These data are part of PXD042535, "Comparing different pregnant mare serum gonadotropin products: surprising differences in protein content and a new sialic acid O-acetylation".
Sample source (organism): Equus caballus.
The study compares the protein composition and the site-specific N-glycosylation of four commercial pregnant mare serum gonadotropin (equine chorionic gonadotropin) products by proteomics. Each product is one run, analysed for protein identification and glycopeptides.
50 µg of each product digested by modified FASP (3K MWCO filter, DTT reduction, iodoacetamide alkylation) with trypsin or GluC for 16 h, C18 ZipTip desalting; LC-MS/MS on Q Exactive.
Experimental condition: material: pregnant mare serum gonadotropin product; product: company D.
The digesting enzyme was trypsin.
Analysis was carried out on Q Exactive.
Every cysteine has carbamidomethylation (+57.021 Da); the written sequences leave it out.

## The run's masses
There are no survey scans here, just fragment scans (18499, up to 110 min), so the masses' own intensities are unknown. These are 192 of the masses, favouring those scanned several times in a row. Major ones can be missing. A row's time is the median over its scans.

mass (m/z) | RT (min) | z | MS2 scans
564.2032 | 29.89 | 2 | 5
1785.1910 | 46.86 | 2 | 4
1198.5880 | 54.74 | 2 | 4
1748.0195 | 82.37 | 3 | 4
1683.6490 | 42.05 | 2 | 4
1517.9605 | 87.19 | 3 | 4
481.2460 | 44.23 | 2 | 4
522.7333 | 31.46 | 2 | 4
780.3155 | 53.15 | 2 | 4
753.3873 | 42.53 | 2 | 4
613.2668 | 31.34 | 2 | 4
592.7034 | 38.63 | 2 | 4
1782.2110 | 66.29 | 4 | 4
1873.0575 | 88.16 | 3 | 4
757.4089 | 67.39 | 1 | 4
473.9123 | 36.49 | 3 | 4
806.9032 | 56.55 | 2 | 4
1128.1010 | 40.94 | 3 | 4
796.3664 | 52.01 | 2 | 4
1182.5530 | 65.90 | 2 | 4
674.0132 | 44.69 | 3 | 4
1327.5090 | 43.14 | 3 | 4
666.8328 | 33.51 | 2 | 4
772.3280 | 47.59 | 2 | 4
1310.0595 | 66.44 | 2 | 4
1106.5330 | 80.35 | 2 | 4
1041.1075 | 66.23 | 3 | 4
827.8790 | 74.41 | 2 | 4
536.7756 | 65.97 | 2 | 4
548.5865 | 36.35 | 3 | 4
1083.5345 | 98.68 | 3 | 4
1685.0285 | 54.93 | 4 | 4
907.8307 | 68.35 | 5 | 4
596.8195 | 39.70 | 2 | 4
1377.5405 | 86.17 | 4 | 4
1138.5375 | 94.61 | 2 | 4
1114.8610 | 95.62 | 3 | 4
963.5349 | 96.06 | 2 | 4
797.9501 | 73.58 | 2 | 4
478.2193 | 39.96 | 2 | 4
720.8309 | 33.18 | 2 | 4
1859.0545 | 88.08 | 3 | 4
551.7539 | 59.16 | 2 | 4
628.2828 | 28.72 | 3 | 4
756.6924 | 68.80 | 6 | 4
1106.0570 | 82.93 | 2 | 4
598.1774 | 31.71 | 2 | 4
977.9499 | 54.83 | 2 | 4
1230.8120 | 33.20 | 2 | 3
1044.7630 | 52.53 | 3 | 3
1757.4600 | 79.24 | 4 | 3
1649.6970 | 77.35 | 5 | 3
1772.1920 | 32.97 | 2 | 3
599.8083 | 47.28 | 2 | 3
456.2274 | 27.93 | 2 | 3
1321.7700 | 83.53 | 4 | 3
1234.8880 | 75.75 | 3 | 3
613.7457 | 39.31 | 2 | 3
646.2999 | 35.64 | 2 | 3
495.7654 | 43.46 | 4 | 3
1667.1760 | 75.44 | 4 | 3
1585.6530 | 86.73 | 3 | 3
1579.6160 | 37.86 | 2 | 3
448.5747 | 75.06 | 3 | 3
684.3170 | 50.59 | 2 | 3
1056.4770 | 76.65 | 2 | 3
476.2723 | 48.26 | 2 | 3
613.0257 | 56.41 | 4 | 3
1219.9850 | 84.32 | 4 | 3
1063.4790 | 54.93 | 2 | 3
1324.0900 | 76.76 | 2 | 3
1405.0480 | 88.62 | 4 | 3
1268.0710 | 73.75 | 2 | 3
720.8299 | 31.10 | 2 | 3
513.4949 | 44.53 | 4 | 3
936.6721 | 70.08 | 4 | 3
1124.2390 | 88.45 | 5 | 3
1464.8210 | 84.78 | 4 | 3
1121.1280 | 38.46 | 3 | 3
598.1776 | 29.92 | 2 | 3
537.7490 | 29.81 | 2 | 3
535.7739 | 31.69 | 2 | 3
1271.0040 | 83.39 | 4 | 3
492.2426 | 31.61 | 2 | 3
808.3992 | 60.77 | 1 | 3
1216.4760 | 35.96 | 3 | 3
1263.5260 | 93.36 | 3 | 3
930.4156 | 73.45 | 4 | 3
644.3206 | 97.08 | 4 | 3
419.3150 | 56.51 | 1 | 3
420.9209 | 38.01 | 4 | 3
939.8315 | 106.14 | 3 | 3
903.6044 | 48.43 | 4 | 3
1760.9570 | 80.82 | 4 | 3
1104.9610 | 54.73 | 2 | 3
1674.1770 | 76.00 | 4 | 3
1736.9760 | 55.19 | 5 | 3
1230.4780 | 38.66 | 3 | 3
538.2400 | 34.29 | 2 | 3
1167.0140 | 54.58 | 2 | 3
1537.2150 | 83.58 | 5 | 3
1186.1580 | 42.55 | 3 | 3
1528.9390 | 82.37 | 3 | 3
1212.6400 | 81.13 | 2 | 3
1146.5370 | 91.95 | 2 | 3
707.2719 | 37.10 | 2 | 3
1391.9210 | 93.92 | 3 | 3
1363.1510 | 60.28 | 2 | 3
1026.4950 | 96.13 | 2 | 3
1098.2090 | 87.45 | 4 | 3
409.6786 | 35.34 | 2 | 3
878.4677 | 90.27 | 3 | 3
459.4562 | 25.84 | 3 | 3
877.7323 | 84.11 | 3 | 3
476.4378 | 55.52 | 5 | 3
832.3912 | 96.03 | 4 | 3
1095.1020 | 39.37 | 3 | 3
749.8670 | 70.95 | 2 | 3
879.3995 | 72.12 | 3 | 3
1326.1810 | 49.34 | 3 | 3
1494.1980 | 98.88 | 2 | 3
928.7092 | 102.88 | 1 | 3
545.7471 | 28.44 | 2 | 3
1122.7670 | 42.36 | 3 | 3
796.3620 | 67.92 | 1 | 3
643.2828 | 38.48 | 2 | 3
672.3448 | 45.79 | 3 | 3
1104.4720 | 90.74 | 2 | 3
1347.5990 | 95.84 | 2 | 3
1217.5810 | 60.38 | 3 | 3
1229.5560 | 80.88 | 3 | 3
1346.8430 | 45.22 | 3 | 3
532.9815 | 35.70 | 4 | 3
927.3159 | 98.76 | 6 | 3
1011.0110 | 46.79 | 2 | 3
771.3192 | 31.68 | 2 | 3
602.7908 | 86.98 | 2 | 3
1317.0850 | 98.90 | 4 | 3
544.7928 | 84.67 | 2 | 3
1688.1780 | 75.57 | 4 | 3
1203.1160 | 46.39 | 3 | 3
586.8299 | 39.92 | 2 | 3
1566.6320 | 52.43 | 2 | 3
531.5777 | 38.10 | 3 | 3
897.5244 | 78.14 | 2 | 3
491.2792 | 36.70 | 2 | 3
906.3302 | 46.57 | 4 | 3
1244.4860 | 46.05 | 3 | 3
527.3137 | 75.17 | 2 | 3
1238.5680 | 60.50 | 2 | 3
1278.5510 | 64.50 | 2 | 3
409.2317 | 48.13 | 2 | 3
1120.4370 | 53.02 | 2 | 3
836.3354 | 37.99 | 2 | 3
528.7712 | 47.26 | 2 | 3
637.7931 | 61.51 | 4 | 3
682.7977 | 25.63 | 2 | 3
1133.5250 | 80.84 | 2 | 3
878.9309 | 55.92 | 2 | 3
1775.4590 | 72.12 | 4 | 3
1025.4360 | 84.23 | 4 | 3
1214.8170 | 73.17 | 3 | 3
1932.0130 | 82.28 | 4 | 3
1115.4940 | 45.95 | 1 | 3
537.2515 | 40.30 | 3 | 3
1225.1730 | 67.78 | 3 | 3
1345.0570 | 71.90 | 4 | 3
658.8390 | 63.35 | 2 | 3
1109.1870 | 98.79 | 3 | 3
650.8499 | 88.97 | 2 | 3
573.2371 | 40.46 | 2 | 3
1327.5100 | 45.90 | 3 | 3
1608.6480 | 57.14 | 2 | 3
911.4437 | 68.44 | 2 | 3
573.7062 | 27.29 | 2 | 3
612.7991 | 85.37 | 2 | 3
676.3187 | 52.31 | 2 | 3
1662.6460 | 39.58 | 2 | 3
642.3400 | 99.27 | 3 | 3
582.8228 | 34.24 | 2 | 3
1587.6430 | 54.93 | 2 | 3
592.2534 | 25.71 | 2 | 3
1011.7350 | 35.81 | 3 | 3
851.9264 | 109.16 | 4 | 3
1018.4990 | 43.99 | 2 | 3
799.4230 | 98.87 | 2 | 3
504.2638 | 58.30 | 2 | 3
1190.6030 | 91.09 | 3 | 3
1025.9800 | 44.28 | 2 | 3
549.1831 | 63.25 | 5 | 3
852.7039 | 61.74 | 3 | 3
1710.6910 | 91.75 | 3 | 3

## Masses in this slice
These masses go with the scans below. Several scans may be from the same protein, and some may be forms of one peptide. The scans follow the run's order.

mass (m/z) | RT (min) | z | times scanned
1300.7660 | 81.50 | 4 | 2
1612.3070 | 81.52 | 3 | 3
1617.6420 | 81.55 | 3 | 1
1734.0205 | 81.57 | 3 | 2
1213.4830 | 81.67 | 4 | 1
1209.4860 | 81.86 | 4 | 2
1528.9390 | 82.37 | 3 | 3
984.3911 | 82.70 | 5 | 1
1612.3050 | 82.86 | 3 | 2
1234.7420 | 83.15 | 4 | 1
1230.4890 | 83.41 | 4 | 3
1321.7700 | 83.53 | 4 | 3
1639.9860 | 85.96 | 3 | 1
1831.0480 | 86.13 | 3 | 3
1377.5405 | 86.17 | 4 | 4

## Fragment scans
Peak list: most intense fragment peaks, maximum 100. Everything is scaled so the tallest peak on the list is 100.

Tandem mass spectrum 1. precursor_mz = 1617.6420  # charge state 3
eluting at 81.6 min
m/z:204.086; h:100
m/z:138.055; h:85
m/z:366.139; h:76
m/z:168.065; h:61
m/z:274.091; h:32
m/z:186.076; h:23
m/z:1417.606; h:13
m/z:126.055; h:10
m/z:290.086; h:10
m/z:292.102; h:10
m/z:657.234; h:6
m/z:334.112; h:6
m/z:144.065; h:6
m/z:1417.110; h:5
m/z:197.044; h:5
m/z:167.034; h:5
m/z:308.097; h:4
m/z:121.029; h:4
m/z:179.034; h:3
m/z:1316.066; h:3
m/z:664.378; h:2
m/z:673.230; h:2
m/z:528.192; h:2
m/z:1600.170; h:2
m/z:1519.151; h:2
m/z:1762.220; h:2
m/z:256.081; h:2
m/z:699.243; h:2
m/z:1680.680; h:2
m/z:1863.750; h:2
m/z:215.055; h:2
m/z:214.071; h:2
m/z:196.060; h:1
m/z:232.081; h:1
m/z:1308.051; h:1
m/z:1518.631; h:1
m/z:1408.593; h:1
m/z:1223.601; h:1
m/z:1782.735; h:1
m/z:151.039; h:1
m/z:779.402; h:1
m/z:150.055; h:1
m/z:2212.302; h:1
Suggested sequence: no reliable match

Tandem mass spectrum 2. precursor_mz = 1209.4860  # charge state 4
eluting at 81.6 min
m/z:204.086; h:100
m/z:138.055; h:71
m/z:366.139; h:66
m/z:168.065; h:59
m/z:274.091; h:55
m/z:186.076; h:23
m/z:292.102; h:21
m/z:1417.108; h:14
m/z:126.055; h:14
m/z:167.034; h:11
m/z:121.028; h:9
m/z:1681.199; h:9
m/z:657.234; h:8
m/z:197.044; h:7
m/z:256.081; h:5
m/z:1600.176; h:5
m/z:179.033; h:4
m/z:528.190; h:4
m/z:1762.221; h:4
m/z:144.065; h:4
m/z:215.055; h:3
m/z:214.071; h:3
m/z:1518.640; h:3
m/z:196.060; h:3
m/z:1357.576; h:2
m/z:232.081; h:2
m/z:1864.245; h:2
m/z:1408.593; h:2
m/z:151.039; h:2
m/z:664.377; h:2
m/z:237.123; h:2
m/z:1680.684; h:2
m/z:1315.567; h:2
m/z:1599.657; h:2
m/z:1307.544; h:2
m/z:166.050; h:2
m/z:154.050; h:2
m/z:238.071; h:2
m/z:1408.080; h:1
Suggested sequence: no peptide assigned

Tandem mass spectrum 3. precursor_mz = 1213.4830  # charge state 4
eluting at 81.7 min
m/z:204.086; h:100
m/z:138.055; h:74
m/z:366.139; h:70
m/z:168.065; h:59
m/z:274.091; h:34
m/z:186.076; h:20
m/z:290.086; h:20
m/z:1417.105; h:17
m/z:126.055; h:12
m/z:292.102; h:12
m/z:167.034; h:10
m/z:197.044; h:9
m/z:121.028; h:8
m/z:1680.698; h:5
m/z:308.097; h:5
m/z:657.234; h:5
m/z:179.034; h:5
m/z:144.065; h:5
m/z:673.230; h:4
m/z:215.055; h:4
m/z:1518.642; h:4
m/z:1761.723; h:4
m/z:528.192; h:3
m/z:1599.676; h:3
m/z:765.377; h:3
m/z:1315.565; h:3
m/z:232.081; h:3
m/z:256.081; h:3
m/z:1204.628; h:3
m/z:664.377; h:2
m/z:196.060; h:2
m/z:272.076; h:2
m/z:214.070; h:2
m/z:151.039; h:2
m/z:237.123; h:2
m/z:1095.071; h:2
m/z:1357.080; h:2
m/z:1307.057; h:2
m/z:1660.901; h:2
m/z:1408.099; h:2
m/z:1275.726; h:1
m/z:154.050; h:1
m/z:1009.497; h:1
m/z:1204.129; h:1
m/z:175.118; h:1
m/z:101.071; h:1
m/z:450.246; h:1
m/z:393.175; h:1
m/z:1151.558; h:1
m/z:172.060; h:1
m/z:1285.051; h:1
Suggested sequence: TYQASYFYCDAN[+2220.7674]HTEDTIQFR
Confidence: 0.90
Also possible: none
From: Lipocalin/cytosolic fatty-acid binding domain-containing protein (LOC100050100, A0A9L0RPN5)
Assigned peaks: imm. Q at 101.071, HexNAc fragment oxonium at 138.055, HexNAc fragment oxonium at 144.065, HexNAc-2H2O oxonium at 168.065, y1 at 175.118, HexNAc-H2O oxonium at 186.076, HexNAc oxonium at 204.086, a2 at 237.123, NeuAc-H2O oxonium at 274.091, NeuGc-H2O oxonium at 290.086, NeuAc oxonium at 292.102, NeuGc oxonium at 308.097, HexHexNAc oxonium at 366.139, b3 at 393.175, y3 at 450.246, Hex2HexNAc oxonium at 528.192, HexHexNAcNeuAc oxonium at 657.234, y5 at 664.377, y8 at 1009.497, Y0²⁺ at 1315.565, Y1²⁺ at 1417.105, Y2²⁺ at 1518.642, Y3²⁺ at 1599.676, Y4²⁺ at 1680.698, Y5²⁺ at 1761.723

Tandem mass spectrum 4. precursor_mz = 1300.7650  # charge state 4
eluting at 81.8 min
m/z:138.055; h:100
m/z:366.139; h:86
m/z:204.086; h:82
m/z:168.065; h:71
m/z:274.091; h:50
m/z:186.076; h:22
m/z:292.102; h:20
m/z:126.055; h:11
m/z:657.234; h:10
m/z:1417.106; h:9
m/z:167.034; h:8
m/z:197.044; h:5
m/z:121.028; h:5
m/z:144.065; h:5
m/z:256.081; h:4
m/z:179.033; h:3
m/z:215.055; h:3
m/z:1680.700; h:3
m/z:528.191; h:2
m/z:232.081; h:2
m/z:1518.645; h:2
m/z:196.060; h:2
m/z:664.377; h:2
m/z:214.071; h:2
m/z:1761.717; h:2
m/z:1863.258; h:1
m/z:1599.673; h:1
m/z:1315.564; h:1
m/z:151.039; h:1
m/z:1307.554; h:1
Suggested sequence: unidentified

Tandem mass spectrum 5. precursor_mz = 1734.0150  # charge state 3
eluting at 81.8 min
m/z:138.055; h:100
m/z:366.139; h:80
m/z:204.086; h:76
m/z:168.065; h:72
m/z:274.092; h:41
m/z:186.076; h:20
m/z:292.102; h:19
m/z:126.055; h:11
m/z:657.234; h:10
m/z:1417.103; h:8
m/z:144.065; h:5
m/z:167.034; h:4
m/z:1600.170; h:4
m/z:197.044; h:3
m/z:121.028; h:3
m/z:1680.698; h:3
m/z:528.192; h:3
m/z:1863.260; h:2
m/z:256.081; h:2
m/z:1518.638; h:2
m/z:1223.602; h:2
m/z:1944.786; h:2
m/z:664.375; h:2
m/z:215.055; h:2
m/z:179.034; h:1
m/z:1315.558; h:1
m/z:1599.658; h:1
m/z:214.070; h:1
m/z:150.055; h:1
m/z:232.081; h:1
Suggested sequence: unknown

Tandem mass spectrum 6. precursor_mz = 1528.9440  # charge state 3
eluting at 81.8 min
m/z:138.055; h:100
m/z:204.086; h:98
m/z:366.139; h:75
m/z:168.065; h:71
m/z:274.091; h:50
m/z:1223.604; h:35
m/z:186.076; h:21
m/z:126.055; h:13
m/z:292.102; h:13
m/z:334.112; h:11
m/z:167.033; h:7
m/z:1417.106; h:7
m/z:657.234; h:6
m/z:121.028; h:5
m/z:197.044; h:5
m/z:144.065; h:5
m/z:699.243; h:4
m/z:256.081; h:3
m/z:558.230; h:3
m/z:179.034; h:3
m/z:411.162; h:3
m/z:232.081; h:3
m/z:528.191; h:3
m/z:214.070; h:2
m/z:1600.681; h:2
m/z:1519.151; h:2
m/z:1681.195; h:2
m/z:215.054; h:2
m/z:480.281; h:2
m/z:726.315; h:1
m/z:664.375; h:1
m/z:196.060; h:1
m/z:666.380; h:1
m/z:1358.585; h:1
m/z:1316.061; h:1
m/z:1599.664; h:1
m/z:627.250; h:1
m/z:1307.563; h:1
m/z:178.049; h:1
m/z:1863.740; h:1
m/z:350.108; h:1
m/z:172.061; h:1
Suggested sequence: no peptide assigned

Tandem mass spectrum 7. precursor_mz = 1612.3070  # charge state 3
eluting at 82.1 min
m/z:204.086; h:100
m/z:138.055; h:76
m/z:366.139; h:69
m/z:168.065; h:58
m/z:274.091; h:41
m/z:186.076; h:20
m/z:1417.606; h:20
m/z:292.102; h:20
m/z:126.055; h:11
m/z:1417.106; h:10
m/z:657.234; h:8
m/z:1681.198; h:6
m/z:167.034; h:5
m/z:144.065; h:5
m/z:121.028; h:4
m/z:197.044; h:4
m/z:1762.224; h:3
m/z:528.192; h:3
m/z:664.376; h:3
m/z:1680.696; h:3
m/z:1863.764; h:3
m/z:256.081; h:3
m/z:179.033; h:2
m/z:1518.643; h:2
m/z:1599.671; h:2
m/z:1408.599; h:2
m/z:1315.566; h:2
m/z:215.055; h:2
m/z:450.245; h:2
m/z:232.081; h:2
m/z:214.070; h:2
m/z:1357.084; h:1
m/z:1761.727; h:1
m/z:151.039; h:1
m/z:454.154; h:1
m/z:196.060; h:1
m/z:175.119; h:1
Suggested sequence: no peptide assigned

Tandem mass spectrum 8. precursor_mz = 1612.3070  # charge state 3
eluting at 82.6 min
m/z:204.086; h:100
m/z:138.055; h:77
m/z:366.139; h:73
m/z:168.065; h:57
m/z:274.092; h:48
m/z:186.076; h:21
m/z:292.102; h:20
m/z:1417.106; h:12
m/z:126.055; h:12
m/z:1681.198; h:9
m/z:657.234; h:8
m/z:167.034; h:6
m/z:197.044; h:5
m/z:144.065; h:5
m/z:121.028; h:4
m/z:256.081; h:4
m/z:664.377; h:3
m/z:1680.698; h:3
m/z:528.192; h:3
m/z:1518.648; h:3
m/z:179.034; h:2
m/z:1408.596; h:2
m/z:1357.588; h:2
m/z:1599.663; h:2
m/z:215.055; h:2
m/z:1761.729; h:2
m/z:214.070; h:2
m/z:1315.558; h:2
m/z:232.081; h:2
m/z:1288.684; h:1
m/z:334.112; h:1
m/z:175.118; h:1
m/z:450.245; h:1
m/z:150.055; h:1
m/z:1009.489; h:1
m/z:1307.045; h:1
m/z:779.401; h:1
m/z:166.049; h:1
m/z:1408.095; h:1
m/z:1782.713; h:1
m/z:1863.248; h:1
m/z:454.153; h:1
Suggested sequence: TYQASYFYCDAN[+2204.7724]HTEDTIQFR
Confidence: 0.90
Also possible: none
From: Lipocalin/cytosolic fatty-acid binding domain-containing protein (LOC100050100, A0A9L0RPN5)
Assigned peaks: HexNAc fragment oxonium at 138.055, HexNAc fragment oxonium at 144.065, HexNAc-2H2O oxonium at 168.065, y1 at 175.118, HexNAc-H2O oxonium at 186.076, HexNAc oxonium at 204.086, NeuAc-H2O oxonium at 274.092, NeuAc oxonium at 292.102, HexHexNAc oxonium at 366.139, y3 at 450.245, Hex2HexNAc oxonium at 528.192, HexHexNAcNeuAc oxonium at 657.234, y5 at 664.377, y6 at 779.401, y8 at 1009.489, Y0²⁺ at 1315.558, Y1²⁺ at 1417.106, Y2²⁺ at 1518.648, Y3²⁺ at 1599.663, Y4²⁺ at 1680.698, Y4²⁺+i at 1681.198, Y5²⁺ at 1761.729

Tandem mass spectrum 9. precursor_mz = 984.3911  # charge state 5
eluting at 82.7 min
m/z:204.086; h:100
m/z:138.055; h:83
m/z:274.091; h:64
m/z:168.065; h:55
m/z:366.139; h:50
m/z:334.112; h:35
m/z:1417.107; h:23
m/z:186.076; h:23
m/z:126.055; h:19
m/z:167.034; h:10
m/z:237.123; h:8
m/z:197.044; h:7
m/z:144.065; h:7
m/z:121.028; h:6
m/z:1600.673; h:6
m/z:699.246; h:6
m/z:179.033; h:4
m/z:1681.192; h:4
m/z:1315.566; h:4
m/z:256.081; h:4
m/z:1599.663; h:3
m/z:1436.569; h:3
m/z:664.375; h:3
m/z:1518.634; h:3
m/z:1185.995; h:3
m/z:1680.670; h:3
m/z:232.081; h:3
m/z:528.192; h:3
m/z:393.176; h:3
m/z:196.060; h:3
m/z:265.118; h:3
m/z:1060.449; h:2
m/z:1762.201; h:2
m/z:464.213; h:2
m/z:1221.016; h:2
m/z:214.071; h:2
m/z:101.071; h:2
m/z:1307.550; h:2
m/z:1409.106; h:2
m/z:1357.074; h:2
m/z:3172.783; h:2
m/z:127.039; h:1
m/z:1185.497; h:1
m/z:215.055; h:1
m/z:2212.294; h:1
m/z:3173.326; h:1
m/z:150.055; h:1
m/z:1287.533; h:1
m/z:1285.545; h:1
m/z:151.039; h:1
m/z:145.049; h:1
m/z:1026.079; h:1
Suggested sequence: TYQASYFYCDANHTEDTIQFR, glycosylated (about 2288 Da of glycan, composition uncertain)
Confidence: 0.90
Also possible: none
From: Lipocalin/cytosolic fatty-acid binding domain-containing protein (LOC100050100, A0A9L0RPN5)
Assigned peaks: imm. Q at 101.071, HexNAc fragment oxonium at 138.055, HexNAc fragment oxonium at 144.065, HexNAc-2H2O oxonium at 168.065, HexNAc-H2O oxonium at 186.076, HexNAc oxonium at 204.086, a2 at 237.123, b2 at 265.118, NeuAc-H2O oxonium at 274.091, HexHexNAc oxonium at 366.139, b3 at 393.176, b4 at 464.213, Hex2HexNAc oxonium at 528.192, y5 at 664.375, Y0²⁺ at 1315.566, Y1²⁺ at 1417.107, Y2²⁺ at 1518.634, Y3²⁺ at 1599.663, Y4²⁺ at 1680.670

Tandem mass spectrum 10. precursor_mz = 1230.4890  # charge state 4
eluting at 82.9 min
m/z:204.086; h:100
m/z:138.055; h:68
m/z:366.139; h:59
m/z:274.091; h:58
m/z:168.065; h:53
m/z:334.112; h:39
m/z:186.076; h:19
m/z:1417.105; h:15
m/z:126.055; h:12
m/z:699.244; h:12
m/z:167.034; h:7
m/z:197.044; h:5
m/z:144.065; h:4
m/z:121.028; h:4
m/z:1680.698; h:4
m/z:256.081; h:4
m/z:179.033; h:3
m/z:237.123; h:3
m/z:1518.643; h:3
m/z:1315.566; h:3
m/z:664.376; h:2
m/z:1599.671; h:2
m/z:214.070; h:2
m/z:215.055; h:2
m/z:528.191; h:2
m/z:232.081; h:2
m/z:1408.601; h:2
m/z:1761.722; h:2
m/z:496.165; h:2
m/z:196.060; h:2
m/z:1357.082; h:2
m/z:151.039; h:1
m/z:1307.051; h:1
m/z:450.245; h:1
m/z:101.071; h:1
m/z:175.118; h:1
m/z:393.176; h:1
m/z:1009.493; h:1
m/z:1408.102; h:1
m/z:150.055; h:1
Suggested sequence: TYQASYFYCDANHTEDTIQFR plus an N-glycan near 2288 Da; its composition is open, taking the precursor as the M+1 isotope peak
Confidence: 0.90
Also possible: none
From: Lipocalin/cytosolic fatty-acid binding domain-containing protein (LOC100050100, A0A9L0RPN5)
Assigned peaks: imm. Q at 101.071, HexNAc fragment oxonium at 138.055, HexNAc fragment oxonium at 144.065, HexNAc-2H2O oxonium at 168.065, y1 at 175.118, HexNAc-H2O oxonium at 186.076, HexNAc oxonium at 204.086, a2 at 237.123, NeuAc-H2O oxonium at 274.091, HexHexNAc oxonium at 366.139, b3 at 393.176, y3 at 450.245, Hex2HexNAc oxonium at 528.191, y5 at 664.376, y8 at 1009.493, Y0²⁺ at 1315.566, Y1²⁺ at 1417.105, Y2²⁺ at 1518.643, Y3²⁺ at 1599.671, Y4²⁺ at 1680.698, Y5²⁺ at 1761.722

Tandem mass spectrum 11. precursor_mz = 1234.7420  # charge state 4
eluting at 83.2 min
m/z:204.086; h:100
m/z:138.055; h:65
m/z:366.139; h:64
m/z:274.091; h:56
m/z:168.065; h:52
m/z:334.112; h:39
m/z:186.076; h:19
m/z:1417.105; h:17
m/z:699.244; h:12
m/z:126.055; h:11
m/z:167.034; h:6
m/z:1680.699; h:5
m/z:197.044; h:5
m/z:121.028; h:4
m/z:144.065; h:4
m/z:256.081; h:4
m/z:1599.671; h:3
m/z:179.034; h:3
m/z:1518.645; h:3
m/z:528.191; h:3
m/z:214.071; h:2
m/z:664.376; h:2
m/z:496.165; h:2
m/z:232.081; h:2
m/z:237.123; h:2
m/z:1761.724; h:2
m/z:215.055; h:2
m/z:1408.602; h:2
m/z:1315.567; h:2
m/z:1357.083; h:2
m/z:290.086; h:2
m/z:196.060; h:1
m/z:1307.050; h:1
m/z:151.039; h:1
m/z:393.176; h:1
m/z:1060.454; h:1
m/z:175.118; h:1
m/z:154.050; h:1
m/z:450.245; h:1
Suggested sequence: TYQASYFYCDANHTEDTIQFR with an N-glycan of about 2305 Da, composition not settled, taking the precursor as the M+1 isotope peak
Confidence: 0.90
Also possible: none
From: Lipocalin/cytosolic fatty-acid binding domain-containing protein (LOC100050100, A0A9L0RPN5)
Assigned peaks: HexNAc fragment oxonium at 138.055, HexNAc fragment oxonium at 144.065, HexNAc-2H2O oxonium at 168.065, y1 at 175.118, HexNAc-H2O oxonium at 186.076, HexNAc oxonium at 204.086, a2 at 237.123, HexHexNAc oxonium at 366.139, b3 at 393.176, y3 at 450.245, Hex2HexNAc oxonium at 528.191, y5 at 664.376, Y0²⁺ at 1315.567, Y1²⁺ at 1417.105, Y2²⁺ at 1518.645, Y3²⁺ at 1599.671, Y4²⁺ at 1680.699, Y5²⁺ at 1761.724

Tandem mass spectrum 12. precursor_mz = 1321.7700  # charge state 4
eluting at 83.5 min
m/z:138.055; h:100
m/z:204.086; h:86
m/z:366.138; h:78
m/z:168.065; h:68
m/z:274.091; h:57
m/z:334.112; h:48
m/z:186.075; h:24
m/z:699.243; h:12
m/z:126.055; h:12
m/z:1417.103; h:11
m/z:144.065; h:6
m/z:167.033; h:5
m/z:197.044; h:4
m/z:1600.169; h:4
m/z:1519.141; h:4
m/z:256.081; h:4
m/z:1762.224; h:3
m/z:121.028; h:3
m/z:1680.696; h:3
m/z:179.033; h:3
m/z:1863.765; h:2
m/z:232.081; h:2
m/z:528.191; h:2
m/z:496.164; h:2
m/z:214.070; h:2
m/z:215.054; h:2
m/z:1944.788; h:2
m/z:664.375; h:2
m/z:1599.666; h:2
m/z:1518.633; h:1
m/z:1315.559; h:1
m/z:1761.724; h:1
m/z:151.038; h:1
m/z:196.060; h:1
Suggested sequence: none found

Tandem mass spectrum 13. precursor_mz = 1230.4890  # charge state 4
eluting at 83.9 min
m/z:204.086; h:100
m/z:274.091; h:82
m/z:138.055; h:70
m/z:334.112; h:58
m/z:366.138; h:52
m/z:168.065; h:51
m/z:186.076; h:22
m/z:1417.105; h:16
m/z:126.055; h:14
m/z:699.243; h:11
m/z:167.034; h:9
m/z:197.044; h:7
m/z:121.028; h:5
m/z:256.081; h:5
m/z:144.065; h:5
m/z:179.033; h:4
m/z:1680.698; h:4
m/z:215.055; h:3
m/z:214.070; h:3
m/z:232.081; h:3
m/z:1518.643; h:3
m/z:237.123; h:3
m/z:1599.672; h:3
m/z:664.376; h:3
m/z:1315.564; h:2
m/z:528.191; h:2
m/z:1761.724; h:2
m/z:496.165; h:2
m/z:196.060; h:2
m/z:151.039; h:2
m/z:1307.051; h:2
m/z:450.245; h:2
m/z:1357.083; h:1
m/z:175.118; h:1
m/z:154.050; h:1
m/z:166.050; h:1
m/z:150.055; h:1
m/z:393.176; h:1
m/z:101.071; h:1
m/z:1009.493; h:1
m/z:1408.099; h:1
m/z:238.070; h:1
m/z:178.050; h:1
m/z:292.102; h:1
Suggested sequence: TYQASYFYCDANHTEDTIQFR plus an N-glycan near 2288 Da; its composition is open, taking the precursor as the M+1 isotope peak
Confidence: 0.90
Also possible: none
From: Lipocalin/cytosolic fatty-acid binding domain-containing protein (LOC100050100, A0A9L0RPN5)
Assigned peaks: imm. Q at 101.071, HexNAc fragment oxonium at 138.055, HexNAc fragment oxonium at 144.065, HexNAc-2H2O oxonium at 168.065, y1 at 175.118, HexNAc-H2O oxonium at 186.076, HexNAc oxonium at 204.086, a2 at 237.123, NeuAc-H2O oxonium at 274.091, NeuAc oxonium at 292.102, HexHexNAc oxonium at 366.138, b3 at 393.176, y3 at 450.245, Hex2HexNAc oxonium at 528.191, y5 at 664.376, y8 at 1009.493, Y0²⁺ at 1315.564, Y1²⁺ at 1417.105, Y2²⁺ at 1518.643, Y3²⁺ at 1599.672, Y4²⁺ at 1680.698, Y5²⁺ at 1761.724

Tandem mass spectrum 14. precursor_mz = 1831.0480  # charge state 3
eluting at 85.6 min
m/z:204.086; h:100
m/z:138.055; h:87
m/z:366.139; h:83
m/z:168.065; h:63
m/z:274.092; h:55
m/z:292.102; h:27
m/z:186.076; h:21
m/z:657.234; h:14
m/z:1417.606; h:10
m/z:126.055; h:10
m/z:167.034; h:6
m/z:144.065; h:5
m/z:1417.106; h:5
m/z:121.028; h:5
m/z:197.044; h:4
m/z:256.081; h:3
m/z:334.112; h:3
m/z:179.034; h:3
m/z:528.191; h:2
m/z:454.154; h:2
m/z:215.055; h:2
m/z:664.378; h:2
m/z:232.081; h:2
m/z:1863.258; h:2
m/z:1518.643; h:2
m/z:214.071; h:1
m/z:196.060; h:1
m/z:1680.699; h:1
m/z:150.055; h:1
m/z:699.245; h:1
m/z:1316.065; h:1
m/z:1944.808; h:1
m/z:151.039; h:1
Suggested sequence: unassigned

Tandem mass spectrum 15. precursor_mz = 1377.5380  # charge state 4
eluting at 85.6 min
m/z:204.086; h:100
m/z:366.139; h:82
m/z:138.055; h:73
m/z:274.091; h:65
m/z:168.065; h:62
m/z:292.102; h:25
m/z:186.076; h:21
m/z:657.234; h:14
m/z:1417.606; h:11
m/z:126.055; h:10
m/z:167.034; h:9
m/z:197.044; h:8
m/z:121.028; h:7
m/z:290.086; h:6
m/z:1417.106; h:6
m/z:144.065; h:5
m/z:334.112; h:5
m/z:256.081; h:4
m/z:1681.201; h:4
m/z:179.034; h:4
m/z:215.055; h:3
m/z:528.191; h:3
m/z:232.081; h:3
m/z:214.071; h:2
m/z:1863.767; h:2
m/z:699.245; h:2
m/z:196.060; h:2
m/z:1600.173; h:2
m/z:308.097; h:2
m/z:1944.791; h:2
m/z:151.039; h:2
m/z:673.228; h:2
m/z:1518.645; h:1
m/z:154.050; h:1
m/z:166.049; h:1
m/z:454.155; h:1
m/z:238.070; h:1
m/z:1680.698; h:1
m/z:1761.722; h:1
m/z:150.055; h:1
Suggested sequence: no reliable match

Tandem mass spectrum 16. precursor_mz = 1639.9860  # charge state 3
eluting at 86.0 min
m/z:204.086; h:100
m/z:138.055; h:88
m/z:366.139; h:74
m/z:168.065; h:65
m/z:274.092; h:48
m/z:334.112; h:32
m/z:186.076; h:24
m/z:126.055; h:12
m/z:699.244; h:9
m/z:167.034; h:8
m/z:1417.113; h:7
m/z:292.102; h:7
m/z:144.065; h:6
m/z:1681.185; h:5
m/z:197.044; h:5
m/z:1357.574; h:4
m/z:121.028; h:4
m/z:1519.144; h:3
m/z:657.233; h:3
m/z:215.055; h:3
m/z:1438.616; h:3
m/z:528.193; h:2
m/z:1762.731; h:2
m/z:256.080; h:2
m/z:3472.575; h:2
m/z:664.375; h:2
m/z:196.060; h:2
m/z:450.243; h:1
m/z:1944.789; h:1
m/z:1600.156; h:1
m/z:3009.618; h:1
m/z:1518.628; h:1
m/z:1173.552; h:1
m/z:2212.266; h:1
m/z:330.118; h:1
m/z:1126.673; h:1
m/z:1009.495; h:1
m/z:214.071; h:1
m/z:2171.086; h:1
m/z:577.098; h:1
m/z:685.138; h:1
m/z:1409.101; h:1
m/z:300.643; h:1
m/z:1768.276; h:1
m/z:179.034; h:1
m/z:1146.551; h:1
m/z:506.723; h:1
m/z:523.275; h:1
Suggested sequence: TYQASYFYCDANHTEDTIQFR with an N-glycan of about 2288 Da, composition not settled
Confidence: 0.90
Also possible: none
From: Lipocalin/cytosolic fatty-acid binding domain-containing protein (LOC100050100, A0A9L0RPN5)
Assigned peaks: HexNAc fragment oxonium at 138.055, HexNAc fragment oxonium at 144.065, HexNAc-2H2O oxonium at 168.065, HexNAc-H2O oxonium at 186.076, HexNAc oxonium at 204.086, NeuAc-H2O oxonium at 274.092, NeuAc oxonium at 292.102, HexHexNAc oxonium at 366.139, y3 at 450.243, Hex2HexNAc oxonium at 528.193, HexHexNAcNeuAc oxonium at 657.233, y5 at 664.375, y8 at 1009.495, y9 at 1146.551, Y1²⁺ at 1417.113, Y2²⁺ at 1518.628

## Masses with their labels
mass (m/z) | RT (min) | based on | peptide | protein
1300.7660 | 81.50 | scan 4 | unlabelled | -
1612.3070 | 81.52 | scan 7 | unlabelled | -
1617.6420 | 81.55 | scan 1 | unlabelled | -
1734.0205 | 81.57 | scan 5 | unlabelled | -
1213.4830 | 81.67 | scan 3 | TYQASYFYCDAN[+2220.7674]HTEDTIQFR | Lipocalin/cytosolic fatty-acid binding domain-containing protein (A0A9L0RPN5)
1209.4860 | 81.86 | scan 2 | unlabelled | -
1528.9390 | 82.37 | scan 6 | unlabelled | -
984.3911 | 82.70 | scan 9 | TYQASYFYCDANHTEDTIQFR plus an N-glycan near 2288 Da; its composition is open | Lipocalin/cytosolic fatty-acid binding domain-containing protein (A0A9L0RPN5)
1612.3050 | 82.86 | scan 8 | TYQASYFYCDAN[+2204.7724]HTEDTIQFR | Lipocalin/cytosolic fatty-acid binding domain-containing protein (A0A9L0RPN5)
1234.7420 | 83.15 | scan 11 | TYQASYFYCDANHTEDTIQFR with an N-glycan of about 2305 Da, composition not settled, taking the precursor as the M+1 isotope peak | Lipocalin/cytosolic fatty-acid binding domain-containing protein (A0A9L0RPN5)
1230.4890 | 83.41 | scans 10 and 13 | TYQASYFYCDANHTEDTIQFR with an N-glycan of about 2288 Da, composition not settled, taking the precursor as the M+1 isotope peak | Lipocalin/cytosolic fatty-acid binding domain-containing protein (A0A9L0RPN5)
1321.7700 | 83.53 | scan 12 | unlabelled | -
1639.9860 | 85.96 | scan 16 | TYQASYFYCDANHTEDTIQFR, glycosylated (about 2288 Da of glycan, composition uncertain) | Lipocalin/cytosolic fatty-acid binding domain-containing protein (A0A9L0RPN5)
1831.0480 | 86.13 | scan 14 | unlabelled | -
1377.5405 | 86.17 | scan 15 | unlabelled | -